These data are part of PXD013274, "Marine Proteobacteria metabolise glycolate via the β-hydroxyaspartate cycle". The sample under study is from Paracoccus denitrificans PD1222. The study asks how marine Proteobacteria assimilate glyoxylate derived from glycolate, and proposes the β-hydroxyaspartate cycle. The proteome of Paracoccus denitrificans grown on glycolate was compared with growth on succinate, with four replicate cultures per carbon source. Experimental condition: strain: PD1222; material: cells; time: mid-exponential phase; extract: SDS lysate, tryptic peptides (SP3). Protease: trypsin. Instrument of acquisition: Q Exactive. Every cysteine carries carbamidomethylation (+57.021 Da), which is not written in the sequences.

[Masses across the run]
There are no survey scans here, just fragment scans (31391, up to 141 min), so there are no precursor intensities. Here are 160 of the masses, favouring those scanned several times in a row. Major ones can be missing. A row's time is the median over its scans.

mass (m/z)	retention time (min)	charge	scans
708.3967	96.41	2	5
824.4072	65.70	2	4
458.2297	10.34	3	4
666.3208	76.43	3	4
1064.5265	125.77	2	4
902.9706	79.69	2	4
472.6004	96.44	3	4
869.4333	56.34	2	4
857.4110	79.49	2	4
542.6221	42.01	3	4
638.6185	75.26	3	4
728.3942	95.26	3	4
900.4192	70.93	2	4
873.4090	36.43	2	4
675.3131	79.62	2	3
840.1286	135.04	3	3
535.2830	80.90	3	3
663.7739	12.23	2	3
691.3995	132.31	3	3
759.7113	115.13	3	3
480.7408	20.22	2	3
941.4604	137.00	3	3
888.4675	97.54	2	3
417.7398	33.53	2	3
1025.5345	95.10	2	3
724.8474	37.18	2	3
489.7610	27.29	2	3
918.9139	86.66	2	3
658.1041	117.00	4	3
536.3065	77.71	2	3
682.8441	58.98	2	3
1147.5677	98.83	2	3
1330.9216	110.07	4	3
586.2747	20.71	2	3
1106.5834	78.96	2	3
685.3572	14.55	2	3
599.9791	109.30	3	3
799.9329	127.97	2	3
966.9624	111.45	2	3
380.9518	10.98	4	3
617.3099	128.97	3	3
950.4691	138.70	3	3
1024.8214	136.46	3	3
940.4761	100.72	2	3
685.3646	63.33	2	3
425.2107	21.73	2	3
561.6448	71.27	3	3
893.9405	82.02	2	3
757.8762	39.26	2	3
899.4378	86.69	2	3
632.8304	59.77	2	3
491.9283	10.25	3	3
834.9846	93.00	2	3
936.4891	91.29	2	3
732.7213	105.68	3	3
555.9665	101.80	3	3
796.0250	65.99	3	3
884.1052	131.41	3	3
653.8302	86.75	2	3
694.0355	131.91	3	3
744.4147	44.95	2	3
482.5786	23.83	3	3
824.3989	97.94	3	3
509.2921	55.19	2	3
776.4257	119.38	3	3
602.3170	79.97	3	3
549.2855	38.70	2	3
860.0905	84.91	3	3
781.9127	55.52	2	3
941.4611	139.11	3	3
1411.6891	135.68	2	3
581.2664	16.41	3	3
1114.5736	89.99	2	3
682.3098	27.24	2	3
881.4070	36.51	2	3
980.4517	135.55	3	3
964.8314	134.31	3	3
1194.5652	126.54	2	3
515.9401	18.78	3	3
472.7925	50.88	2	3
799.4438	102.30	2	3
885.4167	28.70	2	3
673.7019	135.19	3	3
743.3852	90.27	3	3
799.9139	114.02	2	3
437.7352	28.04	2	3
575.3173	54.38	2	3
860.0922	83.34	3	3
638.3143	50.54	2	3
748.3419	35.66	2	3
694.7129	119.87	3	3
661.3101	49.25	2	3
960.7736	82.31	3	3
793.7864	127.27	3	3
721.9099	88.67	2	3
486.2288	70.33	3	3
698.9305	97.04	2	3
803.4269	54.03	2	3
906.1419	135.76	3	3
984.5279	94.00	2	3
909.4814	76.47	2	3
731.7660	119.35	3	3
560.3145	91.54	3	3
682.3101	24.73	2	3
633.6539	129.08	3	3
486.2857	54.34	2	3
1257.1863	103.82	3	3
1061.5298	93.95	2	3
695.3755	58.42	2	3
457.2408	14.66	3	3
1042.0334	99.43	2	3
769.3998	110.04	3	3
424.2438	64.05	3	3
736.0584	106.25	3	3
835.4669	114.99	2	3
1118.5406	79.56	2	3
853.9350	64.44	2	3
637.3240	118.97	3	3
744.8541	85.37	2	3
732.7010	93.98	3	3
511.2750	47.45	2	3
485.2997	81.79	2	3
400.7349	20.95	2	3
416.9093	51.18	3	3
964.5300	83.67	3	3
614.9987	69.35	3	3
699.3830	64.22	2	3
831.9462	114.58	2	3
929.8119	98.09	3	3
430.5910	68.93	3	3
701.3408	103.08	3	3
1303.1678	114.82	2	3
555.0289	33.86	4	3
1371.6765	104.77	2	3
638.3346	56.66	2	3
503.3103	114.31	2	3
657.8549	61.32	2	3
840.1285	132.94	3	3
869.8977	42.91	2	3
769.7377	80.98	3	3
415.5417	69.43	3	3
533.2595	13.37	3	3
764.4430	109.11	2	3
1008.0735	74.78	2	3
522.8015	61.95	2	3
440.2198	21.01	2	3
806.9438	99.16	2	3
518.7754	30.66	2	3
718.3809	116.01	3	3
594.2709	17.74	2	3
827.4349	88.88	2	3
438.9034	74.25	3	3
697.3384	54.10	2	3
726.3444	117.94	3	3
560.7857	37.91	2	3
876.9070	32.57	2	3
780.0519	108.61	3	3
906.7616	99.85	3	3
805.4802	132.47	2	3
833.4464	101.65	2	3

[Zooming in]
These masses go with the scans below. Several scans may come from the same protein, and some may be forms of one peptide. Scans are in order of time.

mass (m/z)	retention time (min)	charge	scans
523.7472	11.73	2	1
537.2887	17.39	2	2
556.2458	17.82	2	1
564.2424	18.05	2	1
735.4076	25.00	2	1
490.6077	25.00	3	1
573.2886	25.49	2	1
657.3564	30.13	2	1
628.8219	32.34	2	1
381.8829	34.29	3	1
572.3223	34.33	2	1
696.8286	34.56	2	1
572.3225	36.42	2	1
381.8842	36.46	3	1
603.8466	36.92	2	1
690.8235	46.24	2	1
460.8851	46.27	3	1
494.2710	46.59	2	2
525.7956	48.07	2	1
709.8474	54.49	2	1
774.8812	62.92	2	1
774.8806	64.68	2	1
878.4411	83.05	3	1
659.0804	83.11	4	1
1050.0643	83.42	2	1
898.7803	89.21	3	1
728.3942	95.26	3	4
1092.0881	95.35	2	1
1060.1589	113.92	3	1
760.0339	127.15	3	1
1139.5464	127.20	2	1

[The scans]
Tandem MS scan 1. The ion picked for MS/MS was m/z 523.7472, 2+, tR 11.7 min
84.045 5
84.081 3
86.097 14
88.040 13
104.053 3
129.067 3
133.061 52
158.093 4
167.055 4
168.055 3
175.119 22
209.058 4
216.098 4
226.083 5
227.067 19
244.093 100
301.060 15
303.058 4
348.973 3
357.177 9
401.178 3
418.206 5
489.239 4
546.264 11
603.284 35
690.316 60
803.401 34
What it could be:
1. DQLSGGAGADR, probability 99%
Protein: Hemolysin-type calcium-binding region (Pden_0560, A1AZH8)
Assigned peaks: imm Q-NH3 (84.05), imm L/I (86.10), a1 (88.04), internal-GA (129.07), y1-NH3 (158.09), y1 (175.12), a2 (216.10), b2-H2O (226.08), b2-NH3 (227.07), b2 (244.09), b3 (357.18), y4-NH3 (401.18), y4 (418.21), y5 (489.24), y6 (546.26), y7 (603.28), y8 (690.32), y9 (803.40)

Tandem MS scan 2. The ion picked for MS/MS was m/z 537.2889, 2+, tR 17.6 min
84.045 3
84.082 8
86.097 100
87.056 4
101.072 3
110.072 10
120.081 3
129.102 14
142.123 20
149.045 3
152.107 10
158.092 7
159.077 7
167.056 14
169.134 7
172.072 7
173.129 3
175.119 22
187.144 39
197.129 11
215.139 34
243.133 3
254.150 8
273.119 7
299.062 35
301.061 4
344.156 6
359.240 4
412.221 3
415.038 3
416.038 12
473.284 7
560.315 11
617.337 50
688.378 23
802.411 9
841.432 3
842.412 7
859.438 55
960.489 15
What it could be:
1. LTGNAGSNALR, probability 99%
Protein: Hemolysin-type calcium-binding region (Pden_0560, A1AZH8)
Assigned peaks: imm L/I (86.10), imm N (87.06), y1-NH3 (158.09), internal-TG (159.08), internal-GN (172.07), y1 (175.12), a2 (187.14), b2-H2O (197.13), b2 (215.14), b3-H2O (254.15), internal-TGN (273.12), internal-TGNA (344.16), y3 (359.24), y4 (473.28), y5 (560.32), y6 (617.34), y7 (688.38), y8 (802.41), y9-H2O (841.43), y9-NH3 (842.41), y9 (859.44), y10 (960.49)

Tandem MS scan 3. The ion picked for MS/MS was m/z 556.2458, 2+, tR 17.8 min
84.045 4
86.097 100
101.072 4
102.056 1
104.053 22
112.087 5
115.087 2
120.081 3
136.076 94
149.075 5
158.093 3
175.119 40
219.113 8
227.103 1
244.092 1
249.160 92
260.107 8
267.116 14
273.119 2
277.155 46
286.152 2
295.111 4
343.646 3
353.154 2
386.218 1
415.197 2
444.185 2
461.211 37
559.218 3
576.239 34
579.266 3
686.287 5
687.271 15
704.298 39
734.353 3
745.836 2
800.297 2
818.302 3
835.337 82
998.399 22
What it could be:
1. IYMQDGNDR, probability 99%
Protein: Hemolysin-type calcium-binding region (Pden_0560, A1AZH8)
Assigned peaks: imm Q-NH3 (84.05), imm L/I (86.10), imm Q (101.07), imm M (104.05), imm R-NH3 (112.09), imm Y (136.08), y1-NH3 (158.09), y1 (175.12), internal-QD (244.09), a2 (249.16), internal-MQ (260.11), internal-YM-CO (267.12), y2-NH3 (273.12), b2 (277.16), internal-YM (295.11), y6-H2O²⁺ (343.65), y4-NH3 (444.19), y4 (461.21), y5 (576.24), y6-H2O (686.29), y6-NH3 (687.27), y6 (704.30), y7 (835.34), y8 (998.40)

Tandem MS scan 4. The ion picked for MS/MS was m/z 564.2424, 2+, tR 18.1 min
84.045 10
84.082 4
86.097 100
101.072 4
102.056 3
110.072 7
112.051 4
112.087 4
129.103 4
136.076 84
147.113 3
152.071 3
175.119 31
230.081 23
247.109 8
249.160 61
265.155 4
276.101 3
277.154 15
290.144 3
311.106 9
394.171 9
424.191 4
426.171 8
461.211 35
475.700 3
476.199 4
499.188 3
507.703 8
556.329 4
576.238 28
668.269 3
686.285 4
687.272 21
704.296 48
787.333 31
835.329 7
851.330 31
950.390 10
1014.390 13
Compared with scan 3, the neutral mass is about 15.99 Da heavier. Recurring here: scan 3's b2, y1, y4, y5 and y6. Shifted by that mass: scan 3's y7 to 851.33, y8 to 1014.39.
What it could be:
1. IYM[Oxidation]QDGNDR, probability 99%
Protein: Hemolysin-type calcium-binding region (Pden_0560, A1AZH8)
Assigned peaks: imm Q-NH3 (84.05), imm L/I (86.10), imm Q (101.07), imm R-NH3 (112.09), imm Y (136.08), y1 (175.12), a2 (249.16), internal-M[Oxidation]Q (276.10), b2 (277.15), y2 (290.14), internal-YM[Oxidation] (311.11), y7-CH4SO²⁺ (394.17), b3 (424.19), y7²⁺ (426.17), y4 (461.21), y8-CH4SO²⁺ (475.70), y8-NH3²⁺ (499.19), y8²⁺ (507.70), y5 (576.24), y6-H2O (686.29), y6-NH3 (687.27), y6 (704.30), y7-CH4SO (787.33), y7 (851.33), y8-CH4SO (950.39), y8 (1014.39)

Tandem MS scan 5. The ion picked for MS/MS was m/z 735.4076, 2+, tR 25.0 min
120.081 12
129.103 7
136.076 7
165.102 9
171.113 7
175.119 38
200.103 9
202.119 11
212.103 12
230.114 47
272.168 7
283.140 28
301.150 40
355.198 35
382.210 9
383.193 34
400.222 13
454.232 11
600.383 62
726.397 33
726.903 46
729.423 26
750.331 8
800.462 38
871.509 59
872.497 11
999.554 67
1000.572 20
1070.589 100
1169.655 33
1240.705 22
What it could be:
1. QTAVAQAAEPLSKR, probability 99%
Protein: Parvulin-like PPIase (Pden_2598, A1B591)
Assigned peaks: internal-AV (171.11), y1 (175.12), internal-AQ (200.10), a2 (202.12), b2-H2O (212.10), b2 (230.11), b3-H2O (283.14), b3 (301.15), b4-H2O (382.21), b4-NH3 (383.19), b4 (400.22), b5-NH3 (454.23), y5 (600.38), p-H2O²⁺ (726.40), p-NH3²⁺ (726.90), y6 (729.42), y7 (800.46), y8 (871.51), y9 (999.55), y10 (1070.59), y11 (1169.66), y12 (1240.71)

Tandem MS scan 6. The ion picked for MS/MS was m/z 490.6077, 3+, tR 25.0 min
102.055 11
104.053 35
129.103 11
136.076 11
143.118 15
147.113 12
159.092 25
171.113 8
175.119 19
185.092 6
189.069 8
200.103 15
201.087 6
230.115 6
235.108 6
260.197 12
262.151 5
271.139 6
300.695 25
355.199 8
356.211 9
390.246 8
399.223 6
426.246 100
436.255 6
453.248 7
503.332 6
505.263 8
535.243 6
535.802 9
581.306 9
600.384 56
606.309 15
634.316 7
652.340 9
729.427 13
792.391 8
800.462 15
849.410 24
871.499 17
Same neutral mass as scan 5, at another charge and at about the same time. The peaks in common include scan 5's b2, y1, y5, y6, y7 and y8.
What it could be:
1. QTAVAQAAEPLSKR, probability 99%
Protein: Parvulin-like PPIase (Pden_2598, A1B591)
Assigned peaks: imm E (102.06), y1 (175.12), b2 (230.12), internal-AQA (271.14), y5²⁺ (300.70), y6-H2O²⁺ (356.21), y3 (390.25), y8²⁺ (436.26), b5-H2O (453.25), y4 (503.33), y10²⁺ (535.80), b6-H2O (581.31), y5 (600.38), b7-H2O (652.34), y6 (729.43), y7 (800.46), y8 (871.50)
Likely co-fragmented peptide: MGWTTQEK [z=2] - y1 (147.11), b2 (189.07), y4 (505.26), y5 (606.31), y6 (792.39), y7 (849.41)

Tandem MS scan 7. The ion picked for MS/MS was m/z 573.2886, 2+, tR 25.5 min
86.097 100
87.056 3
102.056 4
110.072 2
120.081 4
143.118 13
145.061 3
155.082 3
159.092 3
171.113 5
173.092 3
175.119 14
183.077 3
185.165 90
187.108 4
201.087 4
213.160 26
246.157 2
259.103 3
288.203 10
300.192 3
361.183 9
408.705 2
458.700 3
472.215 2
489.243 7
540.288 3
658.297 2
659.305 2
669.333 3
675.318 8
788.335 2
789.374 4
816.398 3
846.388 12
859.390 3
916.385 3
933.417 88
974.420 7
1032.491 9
What it could be:
1. IVSGNWQGER, probability 99%
Protein: Hemolysin-type calcium-binding region (Pden_0560, A1AZH8)
Assigned peaks: imm L/I (86.10), imm N (87.06), imm E (102.06), internal-SG (145.06), imm W (159.09), y1 (175.12), a2 (185.17), internal-VS (187.11), b2 (213.16), internal-SGN (259.10), b3 (300.19), y3 (361.18), y8-NH3²⁺ (458.70), y4-NH3 (472.22), y4 (489.24), y5-NH3 (658.30), y5 (675.32), y7 (846.39), y8-NH3 (916.39), y8 (933.42), y9 (1032.49)

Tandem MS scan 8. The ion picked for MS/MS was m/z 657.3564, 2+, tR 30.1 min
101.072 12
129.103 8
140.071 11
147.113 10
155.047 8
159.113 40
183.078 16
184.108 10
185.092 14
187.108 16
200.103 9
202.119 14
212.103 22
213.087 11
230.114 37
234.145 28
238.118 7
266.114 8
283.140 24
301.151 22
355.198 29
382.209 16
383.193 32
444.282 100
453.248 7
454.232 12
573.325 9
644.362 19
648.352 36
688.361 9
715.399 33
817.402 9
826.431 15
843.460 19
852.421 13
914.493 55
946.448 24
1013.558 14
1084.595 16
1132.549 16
Relative to scan 5, the neutral mass is about 156.10 Da lighter. The peaks in common include scan 5's b2 and b3. Moved by the same mass: that scan's y5 to 444.28 (y4 here), y6 to 573.33 (y5 here), y7 to 644.36 (y6 here), y8 to 715.40 (y7 here), y9 to 843.46 (y8 here).
What it could be:
1. QTAVAQAAEPLSK, probability 99%
Protein: Parvulin-like PPIase (Pden_2598, A1B591)
Assigned peaks: a1 (101.07), y1-H2O (129.10), y1 (147.11), internal-AQ (200.10), a2 (202.12), b2-H2O (212.10), b2-NH3 (213.09), b2 (230.11), y2 (234.15), b3-H2O (283.14), b3 (301.15), b4-H2O (382.21), b4-NH3 (383.19), y4 (444.28), b5-H2O (453.25), b5-NH3 (454.23), y5 (573.33), y6 (644.36), p-H2O²⁺ (648.35), y7 (715.40), y8-NH3 (826.43), y8 (843.46), b9-H2O (852.42), y9 (914.49), y10 (1013.56), y11 (1084.60)

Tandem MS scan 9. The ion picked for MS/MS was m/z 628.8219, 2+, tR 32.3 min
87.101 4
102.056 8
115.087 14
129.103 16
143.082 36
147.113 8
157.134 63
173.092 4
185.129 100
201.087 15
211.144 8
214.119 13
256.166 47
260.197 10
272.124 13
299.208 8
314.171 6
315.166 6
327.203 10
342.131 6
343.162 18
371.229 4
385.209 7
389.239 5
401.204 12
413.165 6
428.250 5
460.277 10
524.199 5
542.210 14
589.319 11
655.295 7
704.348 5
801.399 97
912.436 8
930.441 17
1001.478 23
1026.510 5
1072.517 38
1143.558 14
What it could be:
1. IAAAEPDEAELK, probability 99%
Protein: Parvulin-like PPIase (Pden_2598, A1B591)
Assigned peaks: imm E (102.06), internal-AA-CO (115.09), y1-H2O (129.10), internal-AA (143.08), y1 (147.11), a2 (157.13), internal-AE-CO (173.09), b2 (185.13), internal-AE (201.09), internal-AAA (214.12), b3 (256.17), y2 (260.20), internal-AAE (272.12), a4 (299.21), internal-AEL (314.17), b4 (327.20), internal-EPD (342.13), internal-AAAE (343.16), y3-H2O (371.23), y3 (389.24), y7²⁺ (401.20), internal-AEPD (413.17), y4 (460.28), internal-PDEAE (542.21), y5 (589.32), internal-PDEAEL (655.30), y6 (704.35), y7 (801.40), y8-H2O (912.44), y8 (930.44), y9 (1001.48), y10 (1072.52), y11 (1143.56)

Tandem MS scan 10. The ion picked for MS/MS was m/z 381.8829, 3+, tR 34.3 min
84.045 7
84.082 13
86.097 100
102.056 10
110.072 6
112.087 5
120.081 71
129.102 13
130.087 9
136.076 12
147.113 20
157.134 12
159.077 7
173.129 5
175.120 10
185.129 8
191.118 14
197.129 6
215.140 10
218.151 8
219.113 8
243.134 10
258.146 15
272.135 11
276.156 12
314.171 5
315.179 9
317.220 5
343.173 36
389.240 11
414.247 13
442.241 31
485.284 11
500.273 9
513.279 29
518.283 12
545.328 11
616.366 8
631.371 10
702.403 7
What it could be:
1. RDAVALEIEK, probability 99%
Protein: Parvulin-like PPIase (Pden_2598, A1B591)
Assigned peaks: imm E-H2O (84.05), imm K-NH3 (84.08), imm L/I (86.10), imm E (102.06), imm R-NH3 (112.09), y1-H2O (129.10), y1-NH3 (130.09), y1 (147.11), internal-AL-CO (157.13), internal-AL (185.13), internal-LE-CO (215.14), internal-LE (243.13), y2-H2O (258.15), b2 (272.14), y2 (276.16), internal-ALE (314.17), a3 (315.18), b3 (343.17), y3 (389.24), a4 (414.25), b4 (442.24), a5 (485.28), y4-H2O (500.27), b5 (513.28), y4 (518.28), y5 (631.37), y6 (702.40)

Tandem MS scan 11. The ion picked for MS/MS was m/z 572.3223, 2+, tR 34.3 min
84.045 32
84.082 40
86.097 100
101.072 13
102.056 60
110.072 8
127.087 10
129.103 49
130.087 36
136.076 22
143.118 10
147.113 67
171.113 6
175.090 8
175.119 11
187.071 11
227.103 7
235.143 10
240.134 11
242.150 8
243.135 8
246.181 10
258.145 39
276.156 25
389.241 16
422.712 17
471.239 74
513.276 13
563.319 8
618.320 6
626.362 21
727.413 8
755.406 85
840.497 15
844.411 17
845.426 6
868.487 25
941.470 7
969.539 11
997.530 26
Same neutral mass as scan 10, at another charge and at about the same time. Shared peaks include that scan's b5, y1, y2 and y3.
What it could be:
1. RDAVALEIEK, probability 99%
Protein: Parvulin-like PPIase (Pden_2598, A1B591)
Assigned peaks: imm E-H2O (84.05), imm K-NH3 (84.08), imm L/I (86.10), imm E (102.06), y1-H2O (129.10), y1-NH3 (130.09), internal-AV-CO (143.12), y1 (147.11), internal-AV (171.11), internal-DA (187.07), internal-AVA (242.15), internal-LE (243.14), y2-H2O (258.15), y2 (276.16), y3 (389.24), b5 (513.28), p-H2O²⁺ (563.32), b6 (626.36), a7 (727.41), b7 (755.41), a8 (840.50), b8 (868.49), a9 (969.54), b9 (997.53)

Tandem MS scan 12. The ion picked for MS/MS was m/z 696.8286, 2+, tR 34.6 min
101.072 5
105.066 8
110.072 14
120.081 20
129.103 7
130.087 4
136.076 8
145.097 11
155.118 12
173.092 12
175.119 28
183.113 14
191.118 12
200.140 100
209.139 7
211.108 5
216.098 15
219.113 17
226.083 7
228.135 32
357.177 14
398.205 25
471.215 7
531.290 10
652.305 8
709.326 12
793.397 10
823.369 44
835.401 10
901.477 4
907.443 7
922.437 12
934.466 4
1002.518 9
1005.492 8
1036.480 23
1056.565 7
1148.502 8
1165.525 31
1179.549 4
What it could be:
1. NIENVNGSGFADR, probability 99%
Protein: Hemolysin-type calcium-binding region (Pden_0560, A1AZH8)
Assigned peaks: imm F (120.08), y1 (175.12), internal-FA-CO (191.12), a2 (200.14), b2-NH3 (211.11), internal-FA (219.11), b2 (228.14), b3 (357.18), b4 (471.22), y6 (652.31), y7 (709.33), y8 (823.37), y9 (922.44), y10 (1036.48), y11-NH3 (1148.50), y11 (1165.53)

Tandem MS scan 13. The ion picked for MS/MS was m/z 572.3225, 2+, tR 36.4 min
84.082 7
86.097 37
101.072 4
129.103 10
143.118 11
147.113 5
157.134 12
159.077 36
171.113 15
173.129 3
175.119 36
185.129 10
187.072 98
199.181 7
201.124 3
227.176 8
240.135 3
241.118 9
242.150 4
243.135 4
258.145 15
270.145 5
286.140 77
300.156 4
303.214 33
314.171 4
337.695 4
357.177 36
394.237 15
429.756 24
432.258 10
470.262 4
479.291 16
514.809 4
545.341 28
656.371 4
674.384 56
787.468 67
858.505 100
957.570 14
What it could be:
1. DAVALEIEKR, probability 99%
Protein: Parvulin-like PPIase (Pden_2598, A1B591)
Assigned peaks: imm K-NH3 (84.08), imm L/I (86.10), internal-AV-CO (143.12), internal-AL-CO (157.13), a2 (159.08), internal-AV (171.11), y1 (175.12), internal-AL (185.13), b2 (187.07), internal-AVA (242.15), internal-LE (243.14), a3 (258.15), b3 (286.14), y2 (303.21), internal-ALE (314.17), y5²⁺ (337.70), b4 (357.18), y6²⁺ (394.24), y7²⁺ (429.76), y3 (432.26), b5 (470.26), y8²⁺ (479.29), y9²⁺ (514.81), y4 (545.34), y5-H2O (656.37), y5 (674.38), y6 (787.47), y7 (858.51), y8 (957.57)

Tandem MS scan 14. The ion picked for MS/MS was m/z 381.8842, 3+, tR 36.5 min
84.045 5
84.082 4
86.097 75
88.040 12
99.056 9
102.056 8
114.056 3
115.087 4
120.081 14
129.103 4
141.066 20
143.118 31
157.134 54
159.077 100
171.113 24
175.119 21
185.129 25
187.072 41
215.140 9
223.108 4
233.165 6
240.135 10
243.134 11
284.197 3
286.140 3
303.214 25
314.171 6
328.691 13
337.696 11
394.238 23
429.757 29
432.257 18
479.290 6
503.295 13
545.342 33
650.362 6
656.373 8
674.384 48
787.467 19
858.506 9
The same neutral mass as scan 13, in a different charge state and at about the same time. Recurring here: that scan's y4, y5, y5²⁺, y6, y6²⁺, y7, y7²⁺ and y8²⁺.
What it could be:
1. DAVALEIEKR, probability 99%
Protein: Parvulin-like PPIase (Pden_2598, A1B591)
Assigned peaks: imm E-H2O (84.05), imm K-NH3 (84.08), imm L/I (86.10), a1 (88.04), imm E (102.06), internal-AV-CO (143.12), internal-AL-CO (157.13), a2 (159.08), internal-AV (171.11), y1 (175.12), internal-AL (185.13), b2 (187.07), internal-LE-CO (215.14), internal-LE (243.13), internal-VAL (284.20), b3 (286.14), y2 (303.21), internal-ALE (314.17), y5-H2O²⁺ (328.69), y5²⁺ (337.70), y6²⁺ (394.24), y7²⁺ (429.76), y3 (432.26), y8²⁺ (479.29), y4 (545.34), y5-H2O (656.37), y5 (674.38), y6 (787.47), y7 (858.51)

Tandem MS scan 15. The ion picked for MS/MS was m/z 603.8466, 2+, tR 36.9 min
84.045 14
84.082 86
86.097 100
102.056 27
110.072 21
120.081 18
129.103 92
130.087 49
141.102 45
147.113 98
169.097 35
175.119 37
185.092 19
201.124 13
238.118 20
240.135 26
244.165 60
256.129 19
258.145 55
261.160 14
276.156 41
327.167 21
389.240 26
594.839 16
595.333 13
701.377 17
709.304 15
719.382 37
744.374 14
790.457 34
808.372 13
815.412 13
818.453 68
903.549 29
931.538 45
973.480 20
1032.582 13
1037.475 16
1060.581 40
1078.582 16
What it could be:
1. RAYLAGSVLEK, probability 90%
Protein: Parvulin-like PPIase (Pden_2598, A1B591)
Assigned peaks: imm E-H2O (84.05), imm K-NH3 (84.08), imm L/I (86.10), imm E (102.06), y1-H2O (129.10), y1-NH3 (130.09), y1 (147.11), y2-H2O (258.15), y2 (276.16), y3 (389.24), p-H2O²⁺ (594.84), p-NH3²⁺ (595.33), b7-H2O (701.38), b7 (719.38), a8 (790.46), b8 (818.45), a9 (903.55), b9 (931.54), y10-H2O (1032.58), b10 (1060.58)

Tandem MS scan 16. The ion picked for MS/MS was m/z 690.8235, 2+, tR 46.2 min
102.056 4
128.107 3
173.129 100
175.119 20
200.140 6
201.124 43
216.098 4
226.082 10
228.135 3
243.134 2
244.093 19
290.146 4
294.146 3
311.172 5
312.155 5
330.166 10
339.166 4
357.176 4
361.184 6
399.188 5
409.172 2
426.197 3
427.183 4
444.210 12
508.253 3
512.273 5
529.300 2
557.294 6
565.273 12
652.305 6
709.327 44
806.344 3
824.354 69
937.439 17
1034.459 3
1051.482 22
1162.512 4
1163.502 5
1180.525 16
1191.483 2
What it could be:
1. SIENIDGSGFADR, probability 99%
Protein: Hemolysin-type calcium-binding region (Pden_0560, A1AZH8)
Assigned peaks: imm E (102.06), a2 (173.13), y1 (175.12), internal-NI-CO (200.14), b2 (201.12), internal-EN-CO (216.10), internal-EN-H2O (226.08), internal-NI (228.14), internal-IE (243.13), internal-EN (244.09), y2 (290.15), b3-H2O (312.16), b3 (330.17), internal-IEN-H2O (339.17), internal-IEN (357.18), y3 (361.18), b4-H2O (426.20), b4-NH3 (427.18), b4 (444.21), y4 (508.25), a5 (529.30), b5 (557.29), y5 (565.27), y6 (652.31), y7 (709.33), y8-H2O (806.34), y8 (824.35), y9 (937.44), y10-NH3 (1034.46), y10 (1051.48), y11-H2O (1162.51), y11-NH3 (1163.50), y11 (1180.53)

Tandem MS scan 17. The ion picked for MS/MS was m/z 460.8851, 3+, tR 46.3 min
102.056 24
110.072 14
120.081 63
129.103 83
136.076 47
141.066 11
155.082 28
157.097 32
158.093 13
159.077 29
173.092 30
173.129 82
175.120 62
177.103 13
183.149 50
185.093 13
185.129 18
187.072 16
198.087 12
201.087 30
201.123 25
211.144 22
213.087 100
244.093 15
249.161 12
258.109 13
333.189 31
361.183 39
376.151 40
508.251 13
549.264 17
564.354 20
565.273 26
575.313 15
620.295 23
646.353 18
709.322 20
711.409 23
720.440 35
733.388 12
Same neutral mass as scan 16, in a different charge state and at about the same time. Recurring here: that scan's b2, y1, y3, y4, y5 and y7.
What it could be:
1. SIENIDGSGFADR, probability 99%
Protein: Hemolysin-type calcium-binding region (Pden_0560, A1AZH8)
Assigned peaks: imm E (102.06), imm F (120.08), y1-NH3 (158.09), a2 (173.13), y1 (175.12), b2 (201.12), y3 (361.18), y4 (508.25), y5 (565.27), y7 (709.32)

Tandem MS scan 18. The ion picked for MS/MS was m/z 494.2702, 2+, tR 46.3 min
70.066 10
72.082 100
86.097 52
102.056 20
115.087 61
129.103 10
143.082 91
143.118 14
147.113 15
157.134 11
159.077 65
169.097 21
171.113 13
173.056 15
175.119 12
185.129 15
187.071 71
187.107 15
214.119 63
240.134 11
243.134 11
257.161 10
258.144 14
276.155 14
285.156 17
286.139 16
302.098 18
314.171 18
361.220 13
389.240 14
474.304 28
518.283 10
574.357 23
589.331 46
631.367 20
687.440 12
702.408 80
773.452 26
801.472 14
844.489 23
Relative to scan 10, the neutral mass is about 156.10 Da lighter. Shared peaks include that scan's y1, y2, y3, y4, y5 and y6. Moved by the same mass: that scan's b3 to 187.07 (b2 here), b4 to 286.14 (b3 here).
What it could be:
1. DAVALEIEK, probability 99%
Protein: Parvulin-like PPIase (Pden_2598, A1B591)
Assigned peaks: imm V (72.08), imm L/I (86.10), imm E (102.06), y1-H2O (129.10), internal-AV-CO (143.12), y1 (147.11), internal-AL-CO (157.13), a2 (159.08), internal-AV (171.11), internal-AL (185.13), b2 (187.07), internal-LE (243.13), a3 (258.14), y2 (276.16), b3 (286.14), internal-ALE (314.17), y3 (389.24), y4 (518.28), y5 (631.37), y6 (702.41), y7 (801.47)

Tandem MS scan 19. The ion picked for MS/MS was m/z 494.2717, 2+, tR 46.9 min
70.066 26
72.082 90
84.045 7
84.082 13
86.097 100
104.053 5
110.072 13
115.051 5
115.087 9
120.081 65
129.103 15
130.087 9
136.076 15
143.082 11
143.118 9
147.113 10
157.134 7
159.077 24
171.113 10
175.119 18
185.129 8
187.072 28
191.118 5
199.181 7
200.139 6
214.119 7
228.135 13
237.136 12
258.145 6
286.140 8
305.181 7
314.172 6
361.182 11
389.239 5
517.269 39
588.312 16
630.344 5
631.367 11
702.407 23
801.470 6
Same precursor as scan 18. The peaks in common include that scan's b2, b3, y1, y3, y5, y6 and y7.
What it could be:
1. DAVALEIEK, probability 99%
Protein: Parvulin-like PPIase (Pden_2598, A1B591)
Assigned peaks: imm V (72.08), imm E-H2O (84.05), imm K-NH3 (84.08), imm L/I (86.10), y1-H2O (129.10), y1-NH3 (130.09), internal-AV-CO (143.12), y1 (147.11), internal-AL-CO (157.13), a2 (159.08), internal-AV (171.11), internal-AL (185.13), b2 (187.07), a3 (258.15), b3 (286.14), internal-ALE (314.17), y3 (389.24), y5 (631.37), y6 (702.41), y7 (801.47)

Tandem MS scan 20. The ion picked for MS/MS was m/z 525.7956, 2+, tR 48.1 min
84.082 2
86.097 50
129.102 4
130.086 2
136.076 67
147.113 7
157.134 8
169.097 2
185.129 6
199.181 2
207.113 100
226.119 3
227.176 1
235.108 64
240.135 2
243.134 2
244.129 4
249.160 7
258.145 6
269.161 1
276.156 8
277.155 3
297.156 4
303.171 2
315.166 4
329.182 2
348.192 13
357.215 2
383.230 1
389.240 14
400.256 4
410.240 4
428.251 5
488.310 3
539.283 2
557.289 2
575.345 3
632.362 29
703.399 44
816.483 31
Compared with scan 15, the neutral mass is about 156.10 Da lighter. Recurring here: scan 15's y1, y2 and y3.
What it could be:
1. AYLAGSVLEK, probability 99%
Protein: Parvulin-like PPIase (Pden_2598, A1B591)
Assigned peaks: imm K-NH3 (84.08), imm L/I (86.10), y1-H2O (129.10), y1-NH3 (130.09), imm Y (136.08), y1 (147.11), internal-LA-CO (157.13), internal-LA (185.13), a2 (207.11), internal-GSV-H2O (226.12), b2 (235.11), internal-LE (243.13), internal-GSV (244.13), internal-YL-CO (249.16), y2-H2O (258.15), y2 (276.16), internal-YL (277.16), internal-AGSV (315.17), internal-LAGS (329.18), b3 (348.19), internal-GSVL (357.22), y3 (389.24), y4 (488.31), y5 (575.35), y6 (632.36), y7 (703.40), y8 (816.48)

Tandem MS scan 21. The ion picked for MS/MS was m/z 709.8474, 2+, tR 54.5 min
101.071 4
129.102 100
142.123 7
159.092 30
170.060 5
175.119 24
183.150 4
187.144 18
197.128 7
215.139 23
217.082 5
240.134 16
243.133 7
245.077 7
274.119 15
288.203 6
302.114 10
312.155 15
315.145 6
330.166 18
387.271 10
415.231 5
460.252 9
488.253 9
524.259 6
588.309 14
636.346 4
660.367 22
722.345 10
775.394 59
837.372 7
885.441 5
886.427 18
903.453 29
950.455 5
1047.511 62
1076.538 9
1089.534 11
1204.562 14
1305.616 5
What it could be:
1. ITDWQDGTDVIR, probability 99%
Protein: Hemolysin-type calcium-binding region (Pden_0560, A1AZH8)
Assigned peaks: imm Q (101.07), imm W (159.09), y1 (175.12), a2 (187.14), b2-H2O (197.13), b2 (215.14), internal-TD (217.08), internal-DW-CO (274.12), y2 (288.20), internal-DW (302.11), b3-H2O (312.16), internal-WQ (315.15), b3 (330.17), y3 (387.27), y6 (660.37), y7 (775.39), y8-H2O (885.44), y8-NH3 (886.43), y8 (903.45), y9 (1089.53), y10 (1204.56), y11 (1305.62)

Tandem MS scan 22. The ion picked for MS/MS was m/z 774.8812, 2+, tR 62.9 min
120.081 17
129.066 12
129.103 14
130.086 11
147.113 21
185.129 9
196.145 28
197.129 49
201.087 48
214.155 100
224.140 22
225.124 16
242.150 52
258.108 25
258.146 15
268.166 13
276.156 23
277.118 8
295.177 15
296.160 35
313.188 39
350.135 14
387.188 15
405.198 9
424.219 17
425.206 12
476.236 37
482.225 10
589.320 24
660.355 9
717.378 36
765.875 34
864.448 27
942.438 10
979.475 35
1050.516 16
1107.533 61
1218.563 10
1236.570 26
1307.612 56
What it could be:
1. QLAEGADFGALAEEK, probability 99%
Protein: Parvulin-like PPIase (Pden_2598, A1B591)
Assigned peaks: imm F (120.08), internal-GA (129.07), y1-H2O (129.10), y1-NH3 (130.09), y1 (147.11), internal-LA (185.13), internal-AE (201.09), a2 (214.16), b2-H2O (224.14), b2-NH3 (225.12), b2 (242.15), internal-AEG (258.11), y2-H2O (258.15), y2 (276.16), b3-H2O (295.18), b3-NH3 (296.16), b3 (313.19), y3-H2O (387.19), y3 (405.20), b4-H2O (424.22), b4-NH3 (425.21), y4 (476.24), b5-NH3 (482.23), y5 (589.32), y6 (660.36), y7 (717.38), p-H2O²⁺ (765.88), y8 (864.45), b10-H2O (942.44), y9 (979.48), y10 (1050.52), y11 (1107.53), y12-H2O (1218.56), y12 (1236.57), y13 (1307.61)

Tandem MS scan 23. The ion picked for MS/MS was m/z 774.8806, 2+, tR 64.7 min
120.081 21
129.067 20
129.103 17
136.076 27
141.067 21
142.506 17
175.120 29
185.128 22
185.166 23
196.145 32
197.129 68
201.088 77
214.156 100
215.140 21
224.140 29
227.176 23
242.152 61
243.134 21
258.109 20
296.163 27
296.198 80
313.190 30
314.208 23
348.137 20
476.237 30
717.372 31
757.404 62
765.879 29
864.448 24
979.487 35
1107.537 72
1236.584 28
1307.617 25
Same precursor as scan 22, but 2 min later. Recurring here: that scan's b3, y4, y7, y8, y9, y11, y12 and y13.
What it could be:
1. QLAEGADFGALAEEK, probability 99%
Protein: Parvulin-like PPIase (Pden_2598, A1B591)
Assigned peaks: imm F (120.08), internal-GA (129.07), y1-H2O (129.10), internal-LA (185.13), internal-AE (201.09), a2 (214.16), b2-H2O (224.14), b2 (242.15), internal-AEG (258.11), b3-NH3 (296.16), b3 (313.19), y4 (476.24), y7 (717.37), p-H2O²⁺ (765.88), y8 (864.45), y9 (979.49), y11 (1107.54), y12 (1236.58), y13 (1307.62)

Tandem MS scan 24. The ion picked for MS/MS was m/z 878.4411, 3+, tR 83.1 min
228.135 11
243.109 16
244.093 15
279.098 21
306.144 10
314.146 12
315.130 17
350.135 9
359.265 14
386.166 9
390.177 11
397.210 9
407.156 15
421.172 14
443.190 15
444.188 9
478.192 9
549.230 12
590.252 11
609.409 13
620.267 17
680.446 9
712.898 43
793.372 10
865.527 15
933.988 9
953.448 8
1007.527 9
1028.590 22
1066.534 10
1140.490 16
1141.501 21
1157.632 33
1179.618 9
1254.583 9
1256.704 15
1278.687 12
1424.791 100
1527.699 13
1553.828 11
What it could be:
1. AAYDQAFGGQAEPAVEYNAAHILVK, probability 99%
Protein: Parvulin-like PPIase (Pden_2598, A1B591)
Assigned peaks: internal-GGQ (243.11), internal-DQ (244.09), internal-YD (279.10), b3 (306.14), internal-GGQA (314.15), internal-DQA (315.13), internal-AYD (350.14), y3 (359.27), internal-GQAE (386.17), internal-FGGQ (390.18), internal-EPAV (397.21), internal-YDQ (407.16), b4 (421.17), internal-AYDQ (478.19), b5 (549.23), y5 (609.41), b6 (620.27), y6 (680.45), y13²⁺ (712.90), y8 (865.53), y18²⁺ (933.99), y19²⁺ (1007.53), y9 (1028.59), y10 (1157.63), y11 (1256.70), y13 (1424.79), y14 (1553.83)

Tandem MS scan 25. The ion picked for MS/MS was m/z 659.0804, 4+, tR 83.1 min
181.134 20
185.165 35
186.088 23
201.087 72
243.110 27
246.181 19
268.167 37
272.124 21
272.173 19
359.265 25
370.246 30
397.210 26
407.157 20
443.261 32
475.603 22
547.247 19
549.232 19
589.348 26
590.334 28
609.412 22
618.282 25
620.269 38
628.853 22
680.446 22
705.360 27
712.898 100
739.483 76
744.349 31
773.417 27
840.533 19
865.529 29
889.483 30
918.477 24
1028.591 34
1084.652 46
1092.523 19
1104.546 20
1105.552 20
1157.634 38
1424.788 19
The same neutral mass as scan 24, in a different charge state and at about the same time. The peaks in common include that scan's y3, y5, y6, y8, y9, y10, y13 and y13²⁺.
What it could be:
1. AAYDQAFGGQAEPAVEYNAAHILVK, probability 90%
Protein: Parvulin-like PPIase (Pden_2598, A1B591)
Assigned peaks: internal-GGQ (243.11), y2 (246.18), internal-PAV (268.17), y3 (359.27), internal-EPAV (397.21), internal-YDQ (407.16), y13³⁺ (475.60), b5 (549.23), y5 (609.41), b6 (620.27), y11²⁺ (628.85), y6 (680.45), y13²⁺ (712.90), y8 (865.53), y9 (1028.59), y10 (1157.63), y13 (1424.79)
Likely co-fragmented peptide: AEALEDHQPFTPQLLIR [z=3] - b2 (201.09), b3 (272.12), y6 (739.48), y7 (840.53), y9 (1084.65)

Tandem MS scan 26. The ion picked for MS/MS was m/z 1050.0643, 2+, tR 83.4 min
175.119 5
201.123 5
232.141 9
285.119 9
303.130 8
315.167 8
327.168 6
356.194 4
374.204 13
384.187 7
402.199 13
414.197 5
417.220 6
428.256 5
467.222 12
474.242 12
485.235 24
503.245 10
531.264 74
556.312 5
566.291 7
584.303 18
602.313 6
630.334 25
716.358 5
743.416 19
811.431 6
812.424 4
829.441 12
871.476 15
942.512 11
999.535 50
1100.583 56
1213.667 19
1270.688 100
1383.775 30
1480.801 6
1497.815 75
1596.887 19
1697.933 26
What it could be:
1. ASSGVTVNLGLTGAQLVGGGQGR, probability 99%
Protein: Hemolysin-type calcium-binding region (Pden_0560, A1AZH8)
Assigned peaks: y1 (175.12), internal-VT (201.12), y2 (232.14), b4-H2O (285.12), b4 (303.13), internal-TVN (315.17), a5 (374.20), b5-H2O (384.19), b5 (402.20), y4 (417.22), y5 (474.24), b6-H2O (485.24), b6 (503.25), y6 (531.26), b7-H2O (584.30), b7 (602.31), y7 (630.33), b8 (716.36), y8 (743.42), b9-H2O (811.43), b9 (829.44), y9 (871.48), y10 (942.51), y13 (1213.67), y14 (1270.69), y15 (1383.78), y16-NH3 (1480.80), y16 (1497.82), y17 (1596.89), y18 (1697.93)

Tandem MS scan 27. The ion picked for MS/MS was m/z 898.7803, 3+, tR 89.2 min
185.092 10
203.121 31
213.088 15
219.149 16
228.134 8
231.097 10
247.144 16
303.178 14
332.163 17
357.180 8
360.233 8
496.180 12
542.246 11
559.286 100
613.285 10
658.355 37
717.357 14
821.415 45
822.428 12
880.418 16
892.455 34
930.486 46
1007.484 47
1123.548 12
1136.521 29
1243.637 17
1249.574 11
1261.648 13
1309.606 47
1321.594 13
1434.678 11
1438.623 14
What it could be:
1. MVTPPHAPVPFSPSLEDAYVPSAER, probability 90%
Protein: Transketolase, central region (Pden_4984, A1BC00)
Assigned peaks: internal-SP (185.09), a2 (203.12), b3 (332.16), y5-NH3 (542.25), y5 (559.29), internal-PSLEDA (613.29), y6 (658.36), y13²⁺ (717.36), y7 (821.42), y8 (892.46), b9 (930.49), y9 (1007.48), y10 (1136.52), b12-H2O (1243.64), b12 (1261.65)

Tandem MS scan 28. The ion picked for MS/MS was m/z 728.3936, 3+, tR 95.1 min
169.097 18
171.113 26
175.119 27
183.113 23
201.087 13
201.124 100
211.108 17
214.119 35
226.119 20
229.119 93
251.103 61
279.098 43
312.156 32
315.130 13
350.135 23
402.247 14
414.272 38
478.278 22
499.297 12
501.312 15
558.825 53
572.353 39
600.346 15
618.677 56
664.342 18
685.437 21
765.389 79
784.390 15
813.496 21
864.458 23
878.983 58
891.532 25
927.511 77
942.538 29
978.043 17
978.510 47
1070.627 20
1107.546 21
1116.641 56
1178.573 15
What it could be:
1. EVTPPAFEEIKEQLAVQVR, probability 99%
Protein: Parvulin-like PPIase (Pden_2598, A1B591)
Assigned peaks: internal-PA (169.10), internal-AV (171.11), y1 (175.12), a2 (201.12), b2-H2O (211.11), b2 (229.12), b3-H2O (312.16), y3 (402.25), y4 (501.31), y5 (572.35), y16³⁺ (618.68), y6 (685.44), y7 (813.50), y15²⁺ (878.98), y16²⁺ (927.51), y8 (942.54), y17²⁺ (978.04), y9 (1070.63)

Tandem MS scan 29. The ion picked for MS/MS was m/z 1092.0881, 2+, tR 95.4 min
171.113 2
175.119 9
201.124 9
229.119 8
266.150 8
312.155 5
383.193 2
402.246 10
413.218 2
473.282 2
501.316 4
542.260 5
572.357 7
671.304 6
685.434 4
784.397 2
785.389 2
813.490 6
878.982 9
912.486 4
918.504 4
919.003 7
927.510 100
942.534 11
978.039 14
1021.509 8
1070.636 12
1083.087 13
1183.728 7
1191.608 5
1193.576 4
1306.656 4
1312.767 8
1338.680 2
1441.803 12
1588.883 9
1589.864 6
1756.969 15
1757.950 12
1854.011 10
The same neutral mass as scan 28, in a different charge state and at about the same time. The peaks in common include that scan's y5, y6, y7, y8, y9, y15²⁺, y16²⁺ and y17²⁺.
What it could be:
1. EVTPPAFEEIKEQLAVQVR, probability 99%
Protein: Parvulin-like PPIase (Pden_2598, A1B591)
Assigned peaks: internal-AV (171.11), y1 (175.12), a2 (201.12), b2 (229.12), internal-PPA (266.15), b3-H2O (312.16), y3 (402.25), internal-PPAF (413.22), y4 (501.32), internal-PPAFE (542.26), y5 (572.36), internal-PPAFEE (671.30), y6 (685.43), y7 (813.49), y15²⁺ (878.98), y16-H2O²⁺ (918.50), y16-NH3²⁺ (919.00), y16²⁺ (927.51), y8 (942.53), y17²⁺ (978.04), y9 (1070.64), p-H2O²⁺ (1083.09), y10 (1183.73), y11 (1312.77), y12 (1441.80), y13 (1588.88), y15 (1756.97), y16 (1854.01)

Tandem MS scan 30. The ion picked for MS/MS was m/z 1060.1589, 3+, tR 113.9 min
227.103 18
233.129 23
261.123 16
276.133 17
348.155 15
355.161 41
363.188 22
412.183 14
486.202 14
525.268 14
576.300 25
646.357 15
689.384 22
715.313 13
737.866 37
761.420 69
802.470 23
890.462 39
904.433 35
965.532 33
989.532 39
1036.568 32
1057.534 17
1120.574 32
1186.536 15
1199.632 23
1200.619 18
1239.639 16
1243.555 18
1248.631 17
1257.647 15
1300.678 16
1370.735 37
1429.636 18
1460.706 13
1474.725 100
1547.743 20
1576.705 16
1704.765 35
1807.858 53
What it could be:
1. STDNSGPNKGDLGWFQPEQMVEPFAEAVK, probability 90%
Protein: Parvulin-like PPIase (Pden_2598, A1B591)
Assigned peaks: internal-PE (227.10), internal-FQ (276.13), internal-FAE (348.16), internal-QPE (355.16), internal-PEQM (486.20), y6-H2O (646.36), y13²⁺ (737.87), y7 (761.42), y8 (890.46), y9 (989.53), y10 (1120.57), b12 (1186.54), b13 (1243.56), y11 (1248.63), b14 (1429.64), y13 (1474.73), b15 (1576.71), b16 (1704.77)
Likely co-fragmented peptide: LKEQFPDQAISIPYSCTYAYLLNVSEK [z=3] - y3 (363.19), y5 (576.30), y6 (689.38), y7 (802.47), y8 (965.53), y9 (1036.57), b9 (1057.53), y10 (1199.63), b11 (1257.65), y11 (1300.68), b12 (1370.74), y12 (1460.71), y13 (1547.74), y15 (1807.86)

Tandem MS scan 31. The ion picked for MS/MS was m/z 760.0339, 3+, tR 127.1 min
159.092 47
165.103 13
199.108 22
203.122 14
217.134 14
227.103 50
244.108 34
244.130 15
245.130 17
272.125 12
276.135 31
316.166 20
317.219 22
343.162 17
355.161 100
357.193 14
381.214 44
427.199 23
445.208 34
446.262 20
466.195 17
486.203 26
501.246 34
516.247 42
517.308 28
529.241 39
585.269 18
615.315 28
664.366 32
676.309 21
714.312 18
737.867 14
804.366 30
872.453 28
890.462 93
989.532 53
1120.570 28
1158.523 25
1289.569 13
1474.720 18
Compared with scan 30, this peptide measures about 900.37 Da lighter. The peaks in common include that scan's y8, y9, y10, y13 and y13²⁺.
What it could be:
1. GDLGWFQPEQMVEPFAEAVK, probability 99%
Protein: Parvulin-like PPIase (Pden_2598, A1B591)
Assigned peaks: imm W (159.09), internal-PE-CO (199.11), internal-PF-CO (217.13), internal-PE (227.10), internal-GW (244.11), internal-PF (245.13), internal-AEA (272.13), internal-FQ (276.14), internal-PFA (316.17), y3 (317.22), b4 (343.16), internal-QPE (355.16), internal-LGW (357.19), y7²⁺ (381.21), internal-EPFA (445.21), y4 (446.26), internal-PEQM (486.20), a5 (501.25), internal-PFAEA (516.25), b5 (529.24), internal-PEQMV (585.27), internal-PFAEAV (615.32), y6 (664.37), b6 (676.31), internal-PEQMVE (714.31), y13²⁺ (737.87), b7 (804.37), y8-H2O (872.45), y8 (890.46), y9 (989.53), y10 (1120.57), b10 (1158.52), b11 (1289.57), y13 (1474.72)

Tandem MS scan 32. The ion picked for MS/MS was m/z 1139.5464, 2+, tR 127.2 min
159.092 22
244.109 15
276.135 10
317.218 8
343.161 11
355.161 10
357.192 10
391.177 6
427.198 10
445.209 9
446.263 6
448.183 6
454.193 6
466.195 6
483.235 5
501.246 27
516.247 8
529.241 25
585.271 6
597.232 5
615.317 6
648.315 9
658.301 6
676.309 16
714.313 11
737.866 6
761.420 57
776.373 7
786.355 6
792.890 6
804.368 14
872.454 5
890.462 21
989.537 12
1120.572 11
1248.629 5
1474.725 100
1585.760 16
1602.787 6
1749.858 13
Same neutral mass as scan 31, in a different charge state and at about the same time. Recurring here: that scan's b7, y3, y4, y8, y9, y10, y13 and y13²⁺.
What it could be:
1. GDLGWFQPEQMVEPFAEAVK, probability 99%
Protein: Parvulin-like PPIase (Pden_2598, A1B591)
Assigned peaks: imm W (159.09), internal-GW (244.11), internal-FQ (276.14), y3 (317.22), b4 (343.16), internal-QPE (355.16), internal-LGW (357.19), internal-GWF (391.18), internal-EPFA (445.21), y4 (446.26), a5 (501.25), internal-PFAEA (516.25), b5 (529.24), internal-PEQMV (585.27), internal-PFAEAV (615.32), a6 (648.32), b6-H2O (658.30), b6 (676.31), internal-PEQMVE (714.31), y13²⁺ (737.87), y7 (761.42), a7 (776.37), b7-H2O (786.36), y14-H2O²⁺ (792.89), b7 (804.37), y8-H2O (872.45), y8 (890.46), y9 (989.54), y10 (1120.57), y11 (1248.63), y13 (1474.73), y14-NH3 (1585.76), y14 (1602.79), y15 (1749.86)

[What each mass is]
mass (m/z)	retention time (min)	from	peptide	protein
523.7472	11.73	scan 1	DQLSGGAGADR	Hemolysin-type calcium-binding region (A1AZH8)
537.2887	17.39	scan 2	LTGNAGSNALR	Hemolysin-type calcium-binding region (A1AZH8)
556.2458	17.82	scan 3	IYMQDGNDR	Hemolysin-type calcium-binding region (A1AZH8)
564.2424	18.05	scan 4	IYM[Oxidation]QDGNDR	Hemolysin-type calcium-binding region (A1AZH8)
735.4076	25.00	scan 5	QTAVAQAAEPLSKR	Parvulin-like PPIase (A1B591)
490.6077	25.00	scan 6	QTAVAQAAEPLSKR	Parvulin-like PPIase (A1B591)
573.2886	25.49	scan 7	IVSGNWQGER	Hemolysin-type calcium-binding region (A1AZH8)
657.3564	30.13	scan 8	QTAVAQAAEPLSK	Parvulin-like PPIase (A1B591)
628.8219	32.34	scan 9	IAAAEPDEAELK	Parvulin-like PPIase (A1B591)
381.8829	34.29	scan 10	RDAVALEIEK	Parvulin-like PPIase (A1B591)
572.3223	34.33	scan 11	RDAVALEIEK	Parvulin-like PPIase (A1B591)
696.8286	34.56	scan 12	NIENVNGSGFADR	Hemolysin-type calcium-binding region (A1AZH8)
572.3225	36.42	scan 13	DAVALEIEKR	Parvulin-like PPIase (A1B591)
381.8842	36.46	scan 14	DAVALEIEKR	Parvulin-like PPIase (A1B591)
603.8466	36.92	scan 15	RAYLAGSVLEK	Parvulin-like PPIase (A1B591)
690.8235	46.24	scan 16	SIENIDGSGFADR	Hemolysin-type calcium-binding region (A1AZH8)
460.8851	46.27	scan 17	SIENIDGSGFADR	Hemolysin-type calcium-binding region (A1AZH8)
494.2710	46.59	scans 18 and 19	DAVALEIEK	Parvulin-like PPIase (A1B591)
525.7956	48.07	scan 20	AYLAGSVLEK	Parvulin-like PPIase (A1B591)
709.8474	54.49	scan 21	ITDWQDGTDVIR	Hemolysin-type calcium-binding region (A1AZH8)
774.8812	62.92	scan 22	QLAEGADFGALAEEK	Parvulin-like PPIase (A1B591)
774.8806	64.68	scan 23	QLAEGADFGALAEEK	Parvulin-like PPIase (A1B591)
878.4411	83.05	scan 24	AAYDQAFGGQAEPAVEYNAAHILVK	Parvulin-like PPIase (A1B591)
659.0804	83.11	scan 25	AAYDQAFGGQAEPAVEYNAAHILVK	Parvulin-like PPIase (A1B591)
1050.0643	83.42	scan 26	ASSGVTVNLGLTGAQLVGGGQGR	Hemolysin-type calcium-binding region (A1AZH8)
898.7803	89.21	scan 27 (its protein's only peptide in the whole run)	MVTPPHAPVPFSPSLEDAYVPSAER	Transketolase, central region (A1BC00) (rests on one peptide)
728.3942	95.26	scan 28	EVTPPAFEEIKEQLAVQVR	Parvulin-like PPIase (A1B591)
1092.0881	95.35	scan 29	EVTPPAFEEIKEQLAVQVR	Parvulin-like PPIase (A1B591)
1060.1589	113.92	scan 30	STDNSGPNKGDLGWFQPEQMVEPFAEAVK	Parvulin-like PPIase (A1B591)
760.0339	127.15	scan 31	GDLGWFQPEQMVEPFAEAVK	Parvulin-like PPIase (A1B591)
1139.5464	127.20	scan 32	GDLGWFQPEQMVEPFAEAVK	Parvulin-like PPIase (A1B591)

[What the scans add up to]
- Scans 1, 2, 3, 4, 7, 12, 16, 17, 21 and 26: 8 peptides of Hemolysin-type calcium-binding region (Pden_0560, A1AZH8). These scans cover residues 545-553, 676-698, 703-726, 820-832, 966-976 and 1015-1036 of its 1079 residues.
- Scans 5, 6, 8, 9, 10, 11, 13, 14, 15, 18, 19, 20, 22, 23, 24, 25, 28, 29, 30, 31 and 32: 13 peptides of Parvulin-like PPIase (Pden_2598, A1B591). These scans cover residues 74-144, 155-198 and 225-243 of its 279 residues.